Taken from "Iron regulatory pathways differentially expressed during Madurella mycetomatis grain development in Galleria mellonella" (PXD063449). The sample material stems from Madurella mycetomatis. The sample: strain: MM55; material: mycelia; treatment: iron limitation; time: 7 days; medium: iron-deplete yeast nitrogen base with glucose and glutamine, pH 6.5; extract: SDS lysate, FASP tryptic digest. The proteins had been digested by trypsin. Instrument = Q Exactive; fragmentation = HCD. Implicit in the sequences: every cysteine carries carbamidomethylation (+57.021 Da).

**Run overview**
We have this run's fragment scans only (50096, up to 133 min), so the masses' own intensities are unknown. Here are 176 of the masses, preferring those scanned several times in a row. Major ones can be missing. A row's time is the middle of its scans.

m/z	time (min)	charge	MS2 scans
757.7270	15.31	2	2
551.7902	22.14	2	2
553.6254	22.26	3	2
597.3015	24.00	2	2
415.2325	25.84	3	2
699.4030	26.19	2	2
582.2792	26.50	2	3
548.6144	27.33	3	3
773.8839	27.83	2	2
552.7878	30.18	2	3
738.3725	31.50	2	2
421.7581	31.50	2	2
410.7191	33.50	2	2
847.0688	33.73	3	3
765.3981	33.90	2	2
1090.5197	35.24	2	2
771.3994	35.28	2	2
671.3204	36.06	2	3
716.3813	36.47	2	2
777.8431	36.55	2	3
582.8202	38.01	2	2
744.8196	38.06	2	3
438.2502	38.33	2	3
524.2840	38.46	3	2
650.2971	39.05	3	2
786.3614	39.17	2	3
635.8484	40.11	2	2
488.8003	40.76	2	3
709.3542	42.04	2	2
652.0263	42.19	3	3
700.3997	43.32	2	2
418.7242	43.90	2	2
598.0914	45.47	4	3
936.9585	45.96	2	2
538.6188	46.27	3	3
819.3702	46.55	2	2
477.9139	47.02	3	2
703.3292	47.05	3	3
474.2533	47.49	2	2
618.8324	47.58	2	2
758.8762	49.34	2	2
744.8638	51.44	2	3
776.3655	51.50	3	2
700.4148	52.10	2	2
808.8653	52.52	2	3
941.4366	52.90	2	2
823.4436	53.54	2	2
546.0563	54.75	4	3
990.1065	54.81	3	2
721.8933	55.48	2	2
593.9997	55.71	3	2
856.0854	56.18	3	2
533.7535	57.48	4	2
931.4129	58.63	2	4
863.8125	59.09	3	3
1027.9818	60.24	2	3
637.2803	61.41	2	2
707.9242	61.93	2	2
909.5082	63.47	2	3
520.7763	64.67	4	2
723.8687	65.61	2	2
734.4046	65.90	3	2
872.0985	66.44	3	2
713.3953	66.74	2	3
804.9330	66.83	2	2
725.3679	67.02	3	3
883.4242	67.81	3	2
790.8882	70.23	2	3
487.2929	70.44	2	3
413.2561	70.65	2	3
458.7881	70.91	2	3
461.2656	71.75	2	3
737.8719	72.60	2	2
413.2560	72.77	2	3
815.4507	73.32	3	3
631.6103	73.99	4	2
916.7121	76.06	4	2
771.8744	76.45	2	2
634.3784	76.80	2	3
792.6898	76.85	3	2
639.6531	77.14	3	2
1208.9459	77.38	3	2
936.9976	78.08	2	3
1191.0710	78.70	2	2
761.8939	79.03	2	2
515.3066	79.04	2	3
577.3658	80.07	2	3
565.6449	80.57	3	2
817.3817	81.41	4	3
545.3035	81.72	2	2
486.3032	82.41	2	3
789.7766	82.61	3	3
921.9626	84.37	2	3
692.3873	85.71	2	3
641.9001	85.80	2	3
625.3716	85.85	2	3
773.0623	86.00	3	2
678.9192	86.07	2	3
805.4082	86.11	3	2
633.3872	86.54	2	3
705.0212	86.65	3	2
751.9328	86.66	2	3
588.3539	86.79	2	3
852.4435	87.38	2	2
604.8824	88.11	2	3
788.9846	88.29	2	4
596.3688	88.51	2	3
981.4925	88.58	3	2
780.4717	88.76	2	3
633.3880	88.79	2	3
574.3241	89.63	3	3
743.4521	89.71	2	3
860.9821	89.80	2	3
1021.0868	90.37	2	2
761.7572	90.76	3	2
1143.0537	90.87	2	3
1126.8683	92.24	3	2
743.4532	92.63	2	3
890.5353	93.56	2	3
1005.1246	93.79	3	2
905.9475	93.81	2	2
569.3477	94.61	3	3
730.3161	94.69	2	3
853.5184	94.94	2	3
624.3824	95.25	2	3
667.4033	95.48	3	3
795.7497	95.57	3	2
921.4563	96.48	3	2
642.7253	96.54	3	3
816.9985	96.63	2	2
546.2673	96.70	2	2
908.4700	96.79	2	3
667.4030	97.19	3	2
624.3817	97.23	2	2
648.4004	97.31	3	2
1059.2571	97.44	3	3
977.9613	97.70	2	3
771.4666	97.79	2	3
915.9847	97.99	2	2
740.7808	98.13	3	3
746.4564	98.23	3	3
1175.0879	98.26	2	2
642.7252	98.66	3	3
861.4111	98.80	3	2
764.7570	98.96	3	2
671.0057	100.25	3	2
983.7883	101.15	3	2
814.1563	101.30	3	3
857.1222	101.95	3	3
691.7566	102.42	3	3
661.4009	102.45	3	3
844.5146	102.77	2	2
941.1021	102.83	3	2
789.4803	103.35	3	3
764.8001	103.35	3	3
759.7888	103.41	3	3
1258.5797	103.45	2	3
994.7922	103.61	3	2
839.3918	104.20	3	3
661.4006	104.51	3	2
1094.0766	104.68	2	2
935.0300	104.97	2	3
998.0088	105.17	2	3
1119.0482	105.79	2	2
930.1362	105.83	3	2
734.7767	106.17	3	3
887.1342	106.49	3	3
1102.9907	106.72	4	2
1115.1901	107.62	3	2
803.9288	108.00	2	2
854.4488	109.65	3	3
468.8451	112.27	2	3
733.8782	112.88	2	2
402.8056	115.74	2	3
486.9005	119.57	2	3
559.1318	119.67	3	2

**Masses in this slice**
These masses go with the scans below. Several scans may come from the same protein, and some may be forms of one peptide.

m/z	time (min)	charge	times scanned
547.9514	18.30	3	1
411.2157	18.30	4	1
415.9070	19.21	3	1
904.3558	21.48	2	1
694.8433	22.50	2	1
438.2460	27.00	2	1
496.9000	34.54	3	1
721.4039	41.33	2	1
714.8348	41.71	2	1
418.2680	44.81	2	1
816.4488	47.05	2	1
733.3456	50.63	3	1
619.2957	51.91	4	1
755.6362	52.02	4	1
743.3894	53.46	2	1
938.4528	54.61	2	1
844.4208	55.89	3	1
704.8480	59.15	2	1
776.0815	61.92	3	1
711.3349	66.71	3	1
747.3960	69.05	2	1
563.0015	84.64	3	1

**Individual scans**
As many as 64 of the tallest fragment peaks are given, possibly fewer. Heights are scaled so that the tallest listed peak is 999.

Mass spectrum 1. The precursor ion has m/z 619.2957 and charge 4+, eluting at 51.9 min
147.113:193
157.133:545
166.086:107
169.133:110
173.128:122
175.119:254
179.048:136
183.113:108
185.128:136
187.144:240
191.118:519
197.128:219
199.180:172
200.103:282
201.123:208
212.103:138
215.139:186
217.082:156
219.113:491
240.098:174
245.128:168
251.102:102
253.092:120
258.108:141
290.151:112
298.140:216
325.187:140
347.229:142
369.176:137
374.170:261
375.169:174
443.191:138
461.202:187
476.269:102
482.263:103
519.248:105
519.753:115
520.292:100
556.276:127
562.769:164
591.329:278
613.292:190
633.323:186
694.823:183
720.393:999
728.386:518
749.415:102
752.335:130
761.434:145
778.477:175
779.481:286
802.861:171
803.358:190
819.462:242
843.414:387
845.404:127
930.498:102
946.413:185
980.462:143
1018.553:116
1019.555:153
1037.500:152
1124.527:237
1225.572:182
Fragment assignments: 157.13 (a2), 175.12 (y1), 185.13 (b2), 369.18 (b4-H2O), 482.26 (b5-H2O), 519.25 (y9++), 519.75 (y9++ iso1), 520.29 (y4), 562.77 (y10++), 591.33 (y5), 613.29 (y11++), 694.82 (y12++), 728.39 (y6), 752.34 (y13++), 802.86 (y14++), 803.36 (y14++ iso1), 843.41 (y7), 980.46 (y8), 1037.50 (y9), 1124.53 (y10), 1225.57 (y11)
ID: AIDSIEQITDYTSGHDHAMTLR
Confidence: high, 99%
Alternatives: -
Protein: 37S ribosomal protein mrp51, mitochondrial (MMYC01_209230, A0A175VTH1)

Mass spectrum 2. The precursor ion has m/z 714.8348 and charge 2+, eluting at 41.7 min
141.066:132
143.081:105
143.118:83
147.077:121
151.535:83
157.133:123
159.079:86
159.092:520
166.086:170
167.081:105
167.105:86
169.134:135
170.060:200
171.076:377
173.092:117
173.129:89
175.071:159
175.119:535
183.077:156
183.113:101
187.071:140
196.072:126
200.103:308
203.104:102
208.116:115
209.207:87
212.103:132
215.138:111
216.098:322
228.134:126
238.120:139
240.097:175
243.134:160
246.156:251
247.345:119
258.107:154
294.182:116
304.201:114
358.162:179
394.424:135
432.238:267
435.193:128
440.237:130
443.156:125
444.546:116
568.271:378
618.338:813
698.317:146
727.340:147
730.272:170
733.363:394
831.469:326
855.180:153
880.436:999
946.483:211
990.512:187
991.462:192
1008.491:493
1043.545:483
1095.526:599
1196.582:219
Fragment assignments: 159.09 (immonium W), 175.12 (y1), 246.16 (y2), 432.24 (y3), 618.34 (y5), 733.36 (y6), 880.44 (y7), 991.46 (y8-NH3), 1008.49 (y8), 1095.53 (y9), 1196.58 (y10)
ID: GSSTSQFDSVWAR with an M+1 precursor
Confidence: high, 99%
Alternatives: -
Protein: [Pyruvate dehydrogenase [acetyl-transferring]]-phosphatase 1, mitochondrial (MMYC01_205533, A0A175W3M9)

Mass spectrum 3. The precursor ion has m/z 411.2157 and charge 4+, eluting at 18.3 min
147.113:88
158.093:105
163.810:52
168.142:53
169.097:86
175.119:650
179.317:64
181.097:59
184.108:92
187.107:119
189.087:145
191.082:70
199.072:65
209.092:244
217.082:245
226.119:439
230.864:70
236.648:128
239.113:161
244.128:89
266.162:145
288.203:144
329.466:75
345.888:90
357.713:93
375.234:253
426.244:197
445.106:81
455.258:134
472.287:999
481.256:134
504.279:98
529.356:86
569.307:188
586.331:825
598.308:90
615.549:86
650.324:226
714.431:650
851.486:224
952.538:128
Fragment assignments: 158.09 (y1-NH3), 175.12 (y1), 187.11 (a2), 189.09 (int SE-CO), 199.07 (int SE-H2O), 217.08 (int SE), 236.65 (y4++), 239.11 (int TH), 244.13 (int DK), 266.16 (int HK), 288.20 (y2), 357.71 (y6++), 375.23 (y3), 426.24 (y7++), 455.26 (y4-NH3), 472.29 (y4), 569.31 (y5-NH3), 586.33 (y5), 598.31 (y10-NH3++), 650.32 (y11++), 714.43 (y6), 851.49 (y7), 952.54 (y8)
ID: VDKSEMTHKNPSLR
Confidence: high, 99%
Alternatives: -
Protein: Adenylyl cyclase-associated protein (MMYC01_200102, A0A150ASL5)

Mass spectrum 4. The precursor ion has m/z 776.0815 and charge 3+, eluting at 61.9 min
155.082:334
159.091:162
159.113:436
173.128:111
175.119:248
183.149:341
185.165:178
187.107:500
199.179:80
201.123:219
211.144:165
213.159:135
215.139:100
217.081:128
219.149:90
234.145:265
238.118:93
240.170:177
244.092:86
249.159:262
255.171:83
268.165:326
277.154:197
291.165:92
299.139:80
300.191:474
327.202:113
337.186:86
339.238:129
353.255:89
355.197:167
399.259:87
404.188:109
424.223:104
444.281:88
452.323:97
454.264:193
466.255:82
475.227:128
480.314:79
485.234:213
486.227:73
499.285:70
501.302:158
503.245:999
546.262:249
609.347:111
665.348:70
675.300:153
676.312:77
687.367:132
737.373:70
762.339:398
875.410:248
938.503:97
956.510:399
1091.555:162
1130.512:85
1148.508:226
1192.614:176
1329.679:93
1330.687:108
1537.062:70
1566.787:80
Fragment assignments: 159.11 (a2), 187.11 (b2), 234.15 (y2), 244.09 (int GAD), 268.17 (int GPI), 300.19 (b3), 355.20 (int GPIS), 399.26 (b4), 444.28 (y4), 501.30 (y5), 665.35 (y13++), 687.37 (y7), 1192.61 (y12), 1329.68 (y13), 1330.69 (y13 iso1)
ID: SVLVIGADELHTGTFVGEGPISK
Confidence: fairly high, 90%
Alternatives: -
Protein: [Pyruvate dehydrogenase [acetyl-transferring]]-phosphatase 1, mitochondrial (MMYC01_205533, A0A175W3M9)

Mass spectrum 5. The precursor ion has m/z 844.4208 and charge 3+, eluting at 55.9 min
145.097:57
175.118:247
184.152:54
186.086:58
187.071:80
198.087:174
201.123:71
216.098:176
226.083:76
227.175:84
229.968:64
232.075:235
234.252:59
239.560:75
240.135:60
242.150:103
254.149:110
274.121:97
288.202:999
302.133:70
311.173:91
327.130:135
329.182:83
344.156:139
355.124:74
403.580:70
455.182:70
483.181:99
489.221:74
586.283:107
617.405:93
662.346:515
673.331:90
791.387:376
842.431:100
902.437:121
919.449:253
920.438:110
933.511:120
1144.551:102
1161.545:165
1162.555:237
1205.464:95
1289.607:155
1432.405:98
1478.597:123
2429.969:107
Fragment assignments: 175.12 (y1), 198.09 (int QS-H2O), 216.10 (int QS), 227.18 (int LI), 232.08 (b2), 242.15 (int IQ), 274.12 (int CL), 288.20 (y2), 311.17 (int IQS-H2O), 329.18 (int IQS), 344.16 (int QSQ), 662.35 (y6), 673.33 (b7), 791.39 (y7), 919.45 (y8), 1161.55 (y10), 1162.56 (y10 iso1), 1289.61 (y11)
ID: ACLGSALIQSQLQNQQESATDIR
Confidence: fairly high, 90%
Alternatives: -
Protein: 37S ribosomal protein mrp51, mitochondrial (MMYC01_209230, A0A175VTH1)

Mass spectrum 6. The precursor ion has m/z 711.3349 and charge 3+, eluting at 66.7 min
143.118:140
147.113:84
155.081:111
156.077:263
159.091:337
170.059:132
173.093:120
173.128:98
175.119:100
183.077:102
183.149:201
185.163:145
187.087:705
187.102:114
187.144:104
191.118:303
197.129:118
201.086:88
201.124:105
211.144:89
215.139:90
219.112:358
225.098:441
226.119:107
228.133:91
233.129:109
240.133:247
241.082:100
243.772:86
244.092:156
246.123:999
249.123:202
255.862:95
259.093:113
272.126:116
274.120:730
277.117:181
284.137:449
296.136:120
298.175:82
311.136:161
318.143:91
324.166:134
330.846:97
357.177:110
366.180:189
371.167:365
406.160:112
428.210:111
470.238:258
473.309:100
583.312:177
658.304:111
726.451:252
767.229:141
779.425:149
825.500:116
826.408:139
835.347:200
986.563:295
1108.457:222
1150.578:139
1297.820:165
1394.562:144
Fragment assignments: 159.09 (immonium W), 246.12 (a2), 272.13 (int GDV), 274.12 (b2), 284.14 (y3), 296.14 (int SHA), 324.17 (int VSH), 357.18 (int NEI), 371.17 (y4), 406.16 (int FEE), 470.24 (y5), 583.31 (y6), 826.41 (y8), 1108.46 (b9)
ID: SWFEEEKGDVVNEIVSHAG
Confidence: fairly high, 90%
Alternatives: -
Protein: Adenylyl cyclase-associated protein (MMYC01_200102, A0A150ASL5)

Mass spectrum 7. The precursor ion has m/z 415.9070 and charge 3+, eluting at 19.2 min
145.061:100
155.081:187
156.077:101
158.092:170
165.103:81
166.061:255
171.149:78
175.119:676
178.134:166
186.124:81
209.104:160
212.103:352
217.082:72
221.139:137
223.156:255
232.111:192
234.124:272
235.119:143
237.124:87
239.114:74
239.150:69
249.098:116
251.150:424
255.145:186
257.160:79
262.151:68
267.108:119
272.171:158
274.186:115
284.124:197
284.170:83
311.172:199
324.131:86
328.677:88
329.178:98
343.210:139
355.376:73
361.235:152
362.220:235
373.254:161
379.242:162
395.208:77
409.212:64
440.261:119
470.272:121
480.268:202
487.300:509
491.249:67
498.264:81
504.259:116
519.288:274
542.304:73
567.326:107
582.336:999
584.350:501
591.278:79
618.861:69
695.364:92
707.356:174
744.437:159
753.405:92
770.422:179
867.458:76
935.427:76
Fragment assignments: 158.09 (y1-NH3), 175.12 (y1), 257.16 (y2-NH3), 274.19 (y2), 284.12 (int PGE), 284.17 (y5-NH3++), 311.17 (int PNV), 361.24 (b3-H2O), 362.22 (b3-NH3), 373.25 (y3), 379.24 (b3), 470.27 (y4-NH3), 487.30 (y4), 567.33 (y5-NH3), 584.35 (y5), 770.42 (y7), 867.46 (y8)
ID: KLHPGEPNVVR
Confidence: high, 99%
Alternatives: -
Protein: [Pyruvate dehydrogenase [acetyl-transferring]]-phosphatase 1, mitochondrial (MMYC01_205533, A0A175W3M9)

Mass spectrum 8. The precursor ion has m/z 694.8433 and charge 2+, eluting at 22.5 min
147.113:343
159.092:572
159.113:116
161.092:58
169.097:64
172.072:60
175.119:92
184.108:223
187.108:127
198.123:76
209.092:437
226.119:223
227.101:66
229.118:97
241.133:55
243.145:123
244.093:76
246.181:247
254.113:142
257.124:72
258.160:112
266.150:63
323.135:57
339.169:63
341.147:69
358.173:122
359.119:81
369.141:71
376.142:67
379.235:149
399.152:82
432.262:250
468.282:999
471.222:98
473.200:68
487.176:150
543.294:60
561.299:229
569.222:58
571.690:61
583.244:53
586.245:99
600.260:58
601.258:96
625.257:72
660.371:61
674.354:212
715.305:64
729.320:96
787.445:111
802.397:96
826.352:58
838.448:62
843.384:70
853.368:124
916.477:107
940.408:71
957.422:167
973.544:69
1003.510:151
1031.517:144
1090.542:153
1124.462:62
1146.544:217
Fragment assignments: 147.11 (y1), 159.09 (immonium W), 226.12 (b2-NH3), 243.15 (b2), 246.18 (y2), 341.15 (b3-NH3), 358.17 (b3), 359.12 (int DDQ), 432.26 (y3), 471.22 (int DQQV), 473.20 (b4), 487.18 (int DDQQ), 543.29 (y4-H2O), 561.30 (y4), 583.24 (b5-H2O), 601.26 (b5), 660.37 (y5), 729.32 (b6), 940.41 (b8-NH3), 957.42 (b8), 1031.52 (y8), 1146.54 (y9)
ID: NKDDQQVEWVK
Confidence: high, 99%
Alternatives: -
Protein: Adenylyl cyclase-associated protein (MMYC01_200102, A0A150ASL5)

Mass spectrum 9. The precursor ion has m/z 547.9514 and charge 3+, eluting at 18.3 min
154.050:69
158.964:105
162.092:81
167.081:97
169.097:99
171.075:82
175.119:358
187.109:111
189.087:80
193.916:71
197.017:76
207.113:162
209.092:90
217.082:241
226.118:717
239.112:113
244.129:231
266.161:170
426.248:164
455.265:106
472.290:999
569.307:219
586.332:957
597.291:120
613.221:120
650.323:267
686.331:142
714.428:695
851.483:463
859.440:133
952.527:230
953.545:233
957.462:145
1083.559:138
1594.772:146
The same neutral mass as scan 3, at another charge and at about the same time. Recurring here: scan 3's y1, y4, y5, y6, y7, y7++, y8 and y11++.
Fragment assignments: 175.12 (y1), 187.11 (a2), 189.09 (int SE-CO), 217.08 (int SE), 239.11 (int TH), 244.13 (int DK), 266.16 (int HK), 426.25 (y7++), 455.27 (y4-NH3), 472.29 (y4), 569.31 (y5-NH3), 586.33 (y5), 650.32 (y11++), 714.43 (y6), 851.48 (y7), 952.53 (y8), 1083.56 (y9)
ID: VDKSEMTHKNPSLR
Confidence: high, 99%
Alternatives: -
Protein: Adenylyl cyclase-associated protein (MMYC01_200102, A0A150ASL5)

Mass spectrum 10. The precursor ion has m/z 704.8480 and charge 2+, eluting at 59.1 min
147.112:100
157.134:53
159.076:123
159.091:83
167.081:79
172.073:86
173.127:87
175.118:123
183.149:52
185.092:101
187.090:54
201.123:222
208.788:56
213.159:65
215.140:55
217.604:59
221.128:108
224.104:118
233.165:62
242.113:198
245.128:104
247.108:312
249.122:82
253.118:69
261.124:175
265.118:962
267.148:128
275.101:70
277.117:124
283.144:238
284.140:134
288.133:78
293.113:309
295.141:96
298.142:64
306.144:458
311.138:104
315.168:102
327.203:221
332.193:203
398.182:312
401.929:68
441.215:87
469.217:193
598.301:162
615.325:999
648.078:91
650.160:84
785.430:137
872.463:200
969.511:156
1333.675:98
Fragment assignments: 147.11 (y1), 159.09 (immonium W), 167.08 (int PS-H2O), 185.09 (int PS), 201.12 (y2-NH3), 224.10 (int PSG-H2O), 242.11 (int PSG), 245.13 (int FP), 265.12 (a2), 275.10 (b2-H2O), 283.14 (int YF-CO), 284.14 (int PW), 293.11 (b2), 311.14 (int YF), 315.17 (y3-NH3), 332.19 (y3), 398.18 (int PWN), 469.22 (int PWNA), 598.30 (y5-NH3), 615.33 (y5), 785.43 (y7), 872.46 (y8), 969.51 (y9)
ID: EYFPSGIPWNAK
Confidence: high, 99%
Alternatives: -
Protein: Adenylyl cyclase-associated protein (MMYC01_200102, A0A150ASL5)

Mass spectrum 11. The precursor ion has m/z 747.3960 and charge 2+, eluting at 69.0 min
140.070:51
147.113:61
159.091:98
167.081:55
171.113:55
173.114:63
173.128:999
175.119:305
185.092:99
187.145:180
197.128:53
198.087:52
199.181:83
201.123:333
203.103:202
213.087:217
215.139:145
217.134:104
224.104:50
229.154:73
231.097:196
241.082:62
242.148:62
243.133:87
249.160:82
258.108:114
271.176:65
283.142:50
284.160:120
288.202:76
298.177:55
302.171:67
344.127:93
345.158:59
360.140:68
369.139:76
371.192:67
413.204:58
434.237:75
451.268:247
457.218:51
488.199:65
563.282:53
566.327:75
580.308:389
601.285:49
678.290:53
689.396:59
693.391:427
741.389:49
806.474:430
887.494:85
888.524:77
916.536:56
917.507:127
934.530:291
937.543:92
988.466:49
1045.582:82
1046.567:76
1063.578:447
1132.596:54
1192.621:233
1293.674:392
Fragment assignments: 173.13 (a2), 175.12 (y1), 187.15 (int IT-CO), 197.13 (int IT-H2O), 201.12 (b2), 203.10 (int TE-CO), 213.09 (int TE-H2O), 215.14 (int IT), 231.10 (int TE), 242.15 (int QL), 243.13 (int IE), 258.11 (int EQ), 271.18 (y2-NH3), 284.16 (b3-H2O), 288.20 (y2), 302.17 (b3), 360.14 (int TEE), 371.19 (int EQL), 413.20 (b4-H2O), 434.24 (y3-NH3), 451.27 (y3), 488.20 (int TEEQ), 563.28 (y4-NH3), 580.31 (y4), 693.39 (y5), 806.47 (y6), 917.51 (y7-NH3), 934.53 (y7), 1063.58 (y8), 1192.62 (y9), 1293.67 (y10)
ID: SITEEQLIEYLR
Confidence: high, 99%
Alternatives: -
Protein: 37S ribosomal protein mrp51, mitochondrial (MMYC01_209230, A0A175VTH1)

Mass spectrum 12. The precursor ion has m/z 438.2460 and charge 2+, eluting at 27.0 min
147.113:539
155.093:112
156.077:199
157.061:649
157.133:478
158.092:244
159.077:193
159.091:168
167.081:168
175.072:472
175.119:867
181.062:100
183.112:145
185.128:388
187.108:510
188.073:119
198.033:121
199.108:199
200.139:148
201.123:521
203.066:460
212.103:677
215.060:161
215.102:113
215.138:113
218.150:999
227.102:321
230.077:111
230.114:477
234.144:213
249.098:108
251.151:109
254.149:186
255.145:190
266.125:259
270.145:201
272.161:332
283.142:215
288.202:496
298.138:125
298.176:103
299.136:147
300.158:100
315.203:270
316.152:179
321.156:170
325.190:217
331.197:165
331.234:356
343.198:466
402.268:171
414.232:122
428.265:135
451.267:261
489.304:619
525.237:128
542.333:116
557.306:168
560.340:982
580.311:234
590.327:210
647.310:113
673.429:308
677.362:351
Fragment assignments: 147.11 (y1), 175.07 (a2), 200.14 (y2-H2O), 201.12 (y2-NH3), 203.07 (b2), 212.10 (int ASA-H2O), 218.15 (y2), 230.11 (int ASA), 272.16 (y6-NH3++), 298.14 (b3-H2O), 300.16 (int DIA), 316.15 (b3), 331.23 (y3), 343.20 (int IASA), 402.27 (y4), 489.30 (y5), 542.33 (y6-H2O), 560.34 (y6), 673.43 (y7)
ID: SDIASALAK
Confidence: high, 99%
Alternatives: -
Protein: Transcriptional activator HAP5 (MMYC01_202582, A0A175W6R9)

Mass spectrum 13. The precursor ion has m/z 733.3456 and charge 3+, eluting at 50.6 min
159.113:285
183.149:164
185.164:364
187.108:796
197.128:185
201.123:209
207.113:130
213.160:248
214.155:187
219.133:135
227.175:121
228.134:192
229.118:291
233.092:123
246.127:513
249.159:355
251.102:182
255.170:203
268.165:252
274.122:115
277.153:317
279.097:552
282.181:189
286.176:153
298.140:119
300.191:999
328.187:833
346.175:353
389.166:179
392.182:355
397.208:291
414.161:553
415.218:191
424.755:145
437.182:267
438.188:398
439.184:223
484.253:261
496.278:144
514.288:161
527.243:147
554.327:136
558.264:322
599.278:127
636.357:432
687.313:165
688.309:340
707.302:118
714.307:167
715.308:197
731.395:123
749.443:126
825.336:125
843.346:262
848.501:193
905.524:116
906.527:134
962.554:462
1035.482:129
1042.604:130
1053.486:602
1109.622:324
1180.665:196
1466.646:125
Fragment assignments: 251.10 (a2), 279.10 (b2), 392.18 (b3), 484.25 (y4), 527.24 (y9++), 599.28 (y5), 714.31 (y6), 825.34 (y7-H2O), 843.35 (y7), 1035.48 (y9-H2O), 1053.49 (y9), 1466.65 (y13)
ID: YDLVQLPSNDPIEDDHAEK
Confidence: fairly high, 90%
Alternatives: -
Protein: [Pyruvate dehydrogenase [acetyl-transferring]]-phosphatase 1, mitochondrial (MMYC01_205533, A0A175W3M9)

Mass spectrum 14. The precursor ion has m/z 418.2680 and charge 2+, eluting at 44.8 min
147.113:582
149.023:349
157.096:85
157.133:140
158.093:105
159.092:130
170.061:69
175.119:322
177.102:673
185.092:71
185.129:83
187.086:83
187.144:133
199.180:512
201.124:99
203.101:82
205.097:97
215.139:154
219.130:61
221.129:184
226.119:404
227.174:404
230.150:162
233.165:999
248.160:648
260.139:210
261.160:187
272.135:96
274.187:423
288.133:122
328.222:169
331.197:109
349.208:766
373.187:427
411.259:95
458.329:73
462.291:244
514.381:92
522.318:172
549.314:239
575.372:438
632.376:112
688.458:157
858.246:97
Fragment assignments: 147.11 (y1), 230.15 (y2-H2O), 233.17 (a2), 248.16 (y2), 261.16 (b2), 328.22 (int LIT), 331.20 (y3-H2O), 349.21 (y3), 462.29 (y4), 575.37 (y5), 688.46 (y6)
ID: FLLITTK
Confidence: high, 99%
Alternatives: -
Protein: Adenylyl cyclase-associated protein (MMYC01_200102, A0A150ASL5)

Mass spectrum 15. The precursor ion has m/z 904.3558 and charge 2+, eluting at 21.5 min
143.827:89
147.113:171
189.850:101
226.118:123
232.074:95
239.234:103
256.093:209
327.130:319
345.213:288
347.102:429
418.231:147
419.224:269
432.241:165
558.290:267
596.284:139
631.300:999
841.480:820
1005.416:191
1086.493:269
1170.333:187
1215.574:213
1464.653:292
Fragment assignments: 147.11 (y1), 347.10 (b3), 419.22 (y4), 631.30 (y6), 1005.42 (y9)
ID: DACACPQCVDPDSGQK
Confidence: fairly high, 90%
Alternatives: -
Protein: Gamma-butyrobetaine dioxygenase (MMYC01_206071, A0A175W1S7)

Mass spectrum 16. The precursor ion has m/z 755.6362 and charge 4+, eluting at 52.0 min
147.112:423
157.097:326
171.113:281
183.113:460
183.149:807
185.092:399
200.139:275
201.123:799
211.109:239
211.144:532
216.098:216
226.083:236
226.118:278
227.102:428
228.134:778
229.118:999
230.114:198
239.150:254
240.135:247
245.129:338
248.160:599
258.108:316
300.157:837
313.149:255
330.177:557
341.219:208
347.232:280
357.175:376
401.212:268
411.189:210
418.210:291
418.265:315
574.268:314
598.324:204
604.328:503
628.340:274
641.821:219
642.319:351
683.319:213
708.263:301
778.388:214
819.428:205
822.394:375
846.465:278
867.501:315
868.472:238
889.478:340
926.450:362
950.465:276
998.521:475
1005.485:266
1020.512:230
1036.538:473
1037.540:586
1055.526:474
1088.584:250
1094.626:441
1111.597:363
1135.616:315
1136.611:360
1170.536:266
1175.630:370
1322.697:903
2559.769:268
Fragment assignments: 147.11 (y1), 200.14 (a2), 201.12 (y4-NH3++), 211.11 (b2-NH3), 228.13 (b2), 248.16 (y2), 258.11 (int GEA), 300.16 (int EAV), 347.23 (y3), 357.18 (b3), 411.19 (int PEPS), 418.27 (y4), 604.33 (y6), 822.39 (b7-NH3), 846.47 (y8), 1088.58 (y10), 1175.63 (y11), 1322.70 (y12)
ID: INEQKPEPSPSGGFGAVFSELNKGEAVTK with an M+2 precursor
Confidence: fairly high, 90%
Alternatives: -
Protein: Adenylyl cyclase-associated protein (MMYC01_200102, A0A150ASL5)

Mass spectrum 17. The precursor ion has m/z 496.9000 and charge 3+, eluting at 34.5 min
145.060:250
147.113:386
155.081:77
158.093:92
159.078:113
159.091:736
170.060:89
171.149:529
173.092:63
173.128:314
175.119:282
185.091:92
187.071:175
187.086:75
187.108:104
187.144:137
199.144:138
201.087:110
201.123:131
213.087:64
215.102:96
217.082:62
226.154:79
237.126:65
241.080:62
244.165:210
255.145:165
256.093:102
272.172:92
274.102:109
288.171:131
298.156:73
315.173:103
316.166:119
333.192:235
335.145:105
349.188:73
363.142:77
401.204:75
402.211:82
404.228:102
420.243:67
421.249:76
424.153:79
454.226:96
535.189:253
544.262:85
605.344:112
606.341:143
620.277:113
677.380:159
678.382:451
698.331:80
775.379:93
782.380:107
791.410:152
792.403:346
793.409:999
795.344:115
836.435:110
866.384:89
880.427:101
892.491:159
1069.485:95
Fragment assignments: 145.06 (b2), 147.11 (y1), 159.09 (immonium W), 256.09 (b3-H2O), 274.10 (b3), 316.17 (y2-NH3), 333.19 (y2), 404.23 (y3), 544.26 (y10++), 836.44 (y7)
ID: SGEQGGHGDIFAWK
Confidence: fairly high, 90%
Alternatives: -
Protein: Gamma-butyrobetaine dioxygenase (MMYC01_206071, A0A175W1S7)

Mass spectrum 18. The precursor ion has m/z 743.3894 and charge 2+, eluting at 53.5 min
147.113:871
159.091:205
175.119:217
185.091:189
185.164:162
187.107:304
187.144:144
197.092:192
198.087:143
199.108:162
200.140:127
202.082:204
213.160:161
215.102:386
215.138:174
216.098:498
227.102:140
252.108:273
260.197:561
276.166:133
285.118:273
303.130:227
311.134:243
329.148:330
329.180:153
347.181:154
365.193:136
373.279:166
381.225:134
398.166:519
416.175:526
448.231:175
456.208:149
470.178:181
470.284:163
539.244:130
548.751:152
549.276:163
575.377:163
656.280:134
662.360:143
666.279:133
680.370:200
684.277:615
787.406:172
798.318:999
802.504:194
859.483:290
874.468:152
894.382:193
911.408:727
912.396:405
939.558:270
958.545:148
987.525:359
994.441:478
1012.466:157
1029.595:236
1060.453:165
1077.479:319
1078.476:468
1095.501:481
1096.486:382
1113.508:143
Fragment assignments: 147.11 (y1), 187.11 (a2), 187.14 (int LT-CO), 197.09 (b2-H2O), 198.09 (int TN-H2O), 202.08 (int NS), 215.10 (b2), 215.14 (int LT), 216.10 (int TN), 252.11 (int HN), 260.20 (y2), 285.12 (int TNS-H2O), 303.13 (int TNS), 311.13 (b3-H2O), 329.15 (b3), 329.18 (int NLT), 365.19 (int HNL), 373.28 (y3), 398.17 (b4-H2O), 416.18 (b4), 456.21 (b8++), 470.18 (int NSMH), 470.28 (y8++), 575.38 (y5), 656.28 (a6), 684.28 (b6), 798.32 (b7), 802.50 (y7), 894.38 (b8-NH3), 911.41 (b8), 939.56 (y8), 994.44 (b9-H2O), 1012.47 (b9), 1095.50 (b10-H2O), 1096.49 (b10-NH3), 1113.51 (b10)
ID: [Acetyl]-ATNSMHNLTTLIK
Confidence: high, 99%
Alternatives: -
Protein: Adenylyl cyclase-associated protein (MMYC01_200102, A0A150ASL5)

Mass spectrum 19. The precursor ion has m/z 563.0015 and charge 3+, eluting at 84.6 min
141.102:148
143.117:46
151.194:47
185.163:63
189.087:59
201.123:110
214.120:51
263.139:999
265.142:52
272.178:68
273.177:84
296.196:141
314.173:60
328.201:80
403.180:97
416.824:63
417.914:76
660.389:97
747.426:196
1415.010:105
Fragment assignments: 201.12 (b2), 296.20 (b3-H2O), 314.17 (int VDV), 403.18 (int STVD), 660.39 (y6), 747.43 (y7)
ID: LSLVVESLVSTVDVVK
Confidence: low, 60%
Alternatives: -
Protein: Adenylyl cyclase-associated protein (MMYC01_200102, A0A150ASL5), if the peptide is right

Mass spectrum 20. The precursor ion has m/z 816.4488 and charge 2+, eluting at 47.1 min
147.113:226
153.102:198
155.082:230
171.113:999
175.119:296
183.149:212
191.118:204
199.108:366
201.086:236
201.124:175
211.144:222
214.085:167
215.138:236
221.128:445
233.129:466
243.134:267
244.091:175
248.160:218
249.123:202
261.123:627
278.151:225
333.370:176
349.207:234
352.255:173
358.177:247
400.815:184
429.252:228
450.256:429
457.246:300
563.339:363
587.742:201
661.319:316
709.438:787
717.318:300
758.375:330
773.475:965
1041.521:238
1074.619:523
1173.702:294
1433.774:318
Fragment assignments: 147.11 (y1), 171.11 (a2), 199.11 (b2), 248.16 (y2), 278.15 (b3-H2O), 349.21 (y3), 358.18 (int PPY), 450.26 (y4), 457.25 (int PPYV), 563.34 (y5), 661.32 (int PYVTAE), 773.48 (y7), 1433.77 (y13)
ID: TPPYVTAEPIITTTK
Confidence: high, 99%
Alternatives: -
Protein: [Pyruvate dehydrogenase [acetyl-transferring]]-phosphatase 1, mitochondrial (MMYC01_205533, A0A175W3M9)

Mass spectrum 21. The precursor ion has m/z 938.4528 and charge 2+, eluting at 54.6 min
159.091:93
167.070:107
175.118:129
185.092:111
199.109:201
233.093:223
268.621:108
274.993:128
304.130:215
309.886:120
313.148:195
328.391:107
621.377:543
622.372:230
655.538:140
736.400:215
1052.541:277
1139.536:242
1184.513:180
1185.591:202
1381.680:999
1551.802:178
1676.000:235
Fragment assignments: 175.12 (y1), 199.11 (int TP), 233.09 (b2-H2O), 304.13 (b3-H2O), 621.38 (y5), 736.40 (y6), 1052.54 (y10), 1381.68 (y13)
ID: YSAATPTMSSAADYGLLR with an M+1 precursor
Confidence: fairly high, 90%
Alternatives: -
Protein: 37S ribosomal protein mrp51, mitochondrial (MMYC01_209230, A0A175VTH1)

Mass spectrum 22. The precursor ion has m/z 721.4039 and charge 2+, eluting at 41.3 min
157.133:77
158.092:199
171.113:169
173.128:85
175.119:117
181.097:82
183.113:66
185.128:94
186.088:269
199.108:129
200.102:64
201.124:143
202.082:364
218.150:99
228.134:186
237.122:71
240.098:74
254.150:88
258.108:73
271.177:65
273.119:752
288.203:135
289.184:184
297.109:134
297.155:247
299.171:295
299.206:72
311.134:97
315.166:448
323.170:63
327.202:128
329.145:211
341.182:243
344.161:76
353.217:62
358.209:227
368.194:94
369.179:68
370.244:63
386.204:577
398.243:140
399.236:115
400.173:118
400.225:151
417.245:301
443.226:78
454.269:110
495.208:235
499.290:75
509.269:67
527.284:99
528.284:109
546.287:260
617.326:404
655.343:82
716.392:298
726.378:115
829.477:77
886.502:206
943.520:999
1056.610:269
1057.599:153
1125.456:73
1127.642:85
Fragment assignments: 157.13 (int AI-CO), 158.09 (int NA-CO), 171.11 (int IG), 173.13 (a2), 183.11 (b2-H2O), 185.13 (int AI), 186.09 (int NA), 200.10 (int QA), 201.12 (b2), 202.08 (int SN), 218.15 (y2), 228.13 (int IGG), 240.10 (int EQ-H2O), 258.11 (int EQ), 271.18 (y3-H2O), 273.12 (int SNA), 289.18 (y3), 297.16 (b3-H2O), 299.17 (int NAI), 311.13 (int AEQ-H2O), 315.17 (b3), 327.20 (int GGLV), 329.15 (int AEQ), 358.21 (a4), 368.19 (b4-H2O), 369.18 (b4-NH3), 386.20 (b4), 399.24 (y4-H2O), 417.25 (y4), 499.29 (b5), 546.29 (y5), 617.33 (y6), 716.39 (y7), 829.48 (y8), 886.50 (y9), 943.52 (y10), 1056.61 (y11), 1127.64 (y12)
ID: ISNAIGGLVAEQAAK
Confidence: high, 99%
Alternatives: -
Protein: Adenylyl cyclase-associated protein (MMYC01_200102, A0A150ASL5)

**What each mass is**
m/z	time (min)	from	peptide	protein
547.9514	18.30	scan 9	VDKSEMTHKNPSLR	Adenylyl cyclase-associated protein (A0A150ASL5)
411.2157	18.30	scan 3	VDKSEMTHKNPSLR	Adenylyl cyclase-associated protein (A0A150ASL5)
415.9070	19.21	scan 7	KLHPGEPNVVR	[Pyruvate dehydrogenase [acetyl-transferring]]-phosphatase 1, mitochondrial (A0A175W3M9)
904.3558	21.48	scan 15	DACACPQCVDPDSGQK	Gamma-butyrobetaine dioxygenase (A0A175W1S7)
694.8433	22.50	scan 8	NKDDQQVEWVK	Adenylyl cyclase-associated protein (A0A150ASL5)
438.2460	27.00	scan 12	SDIASALAK	Transcriptional activator HAP5 (A0A175W6R9)
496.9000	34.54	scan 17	SGEQGGHGDIFAWK	Gamma-butyrobetaine dioxygenase (A0A175W1S7)
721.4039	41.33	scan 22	ISNAIGGLVAEQAAK	Adenylyl cyclase-associated protein (A0A150ASL5)
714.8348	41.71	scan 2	GSSTSQFDSVWAR with an M+1 precursor	[Pyruvate dehydrogenase [acetyl-transferring]]-phosphatase 1, mitochondrial (A0A175W3M9)
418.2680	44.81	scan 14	FLLITTK	Adenylyl cyclase-associated protein (A0A150ASL5)
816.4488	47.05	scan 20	TPPYVTAEPIITTTK	[Pyruvate dehydrogenase [acetyl-transferring]]-phosphatase 1, mitochondrial (A0A175W3M9)
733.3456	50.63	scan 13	YDLVQLPSNDPIEDDHAEK	[Pyruvate dehydrogenase [acetyl-transferring]]-phosphatase 1, mitochondrial (A0A175W3M9)
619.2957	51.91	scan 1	AIDSIEQITDYTSGHDHAMTLR	37S ribosomal protein mrp51, mitochondrial (A0A175VTH1)
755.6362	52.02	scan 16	INEQKPEPSPSGGFGAVFSELNKGEAVTK with an M+2 precursor	Adenylyl cyclase-associated protein (A0A150ASL5)
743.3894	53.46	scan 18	[Acetyl]-ATNSMHNLTTLIK	Adenylyl cyclase-associated protein (A0A150ASL5)
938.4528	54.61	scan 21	YSAATPTMSSAADYGLLR with an M+1 precursor	37S ribosomal protein mrp51, mitochondrial (A0A175VTH1)
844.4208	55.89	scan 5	ACLGSALIQSQLQNQQESATDIR	37S ribosomal protein mrp51, mitochondrial (A0A175VTH1)
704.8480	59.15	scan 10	EYFPSGIPWNAK	Adenylyl cyclase-associated protein (A0A150ASL5)
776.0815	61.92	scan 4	SVLVIGADELHTGTFVGEGPISK	[Pyruvate dehydrogenase [acetyl-transferring]]-phosphatase 1, mitochondrial (A0A175W3M9)
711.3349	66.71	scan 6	SWFEEEKGDVVNEIVSHAG	Adenylyl cyclase-associated protein (A0A150ASL5)
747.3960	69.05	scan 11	SITEEQLIEYLR	37S ribosomal protein mrp51, mitochondrial (A0A175VTH1)
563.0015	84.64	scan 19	LSLVVESLVSTVDVVK (uncertain)	Adenylyl cyclase-associated protein (A0A150ASL5), if the peptide is right

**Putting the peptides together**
- Scans 1, 5, 11 and 21: 4 peptides of 37S ribosomal protein mrp51, mitochondrial (MMYC01_209230, A0A175VTH1). These scans cover residues 88-109, 230-241, 423-445 and 448-465 of its 465 residues.
- Scans 2, 4, 7, 13 and 20: 5 peptides of [Pyruvate dehydrogenase [acetyl-transferring]]-phosphatase 1, mitochondrial (MMYC01_205533, A0A175W3M9). These scans cover residues 125-147, 187-205, 367-377, 421-435 and 474-486 of its 601 residues.
- Scans 3, 6, 8, 9, 10, 14, 16, 18 and 22: 8 peptides of Adenylyl cyclase-associated protein (MMYC01_200102, A0A150ASL5). These scans cover residues 2-14, 94-108, 119-125, 212-222, 237-248, 297-325, 330-343 and 515-533 of its 533 residues. Scan 19 may belong here too.
- Scans 15 and 17: 2 peptides of Gamma-butyrobetaine dioxygenase (MMYC01_206071, A0A175W1S7). These scans cover residues 95-110 and 372-385 of its 496 residues.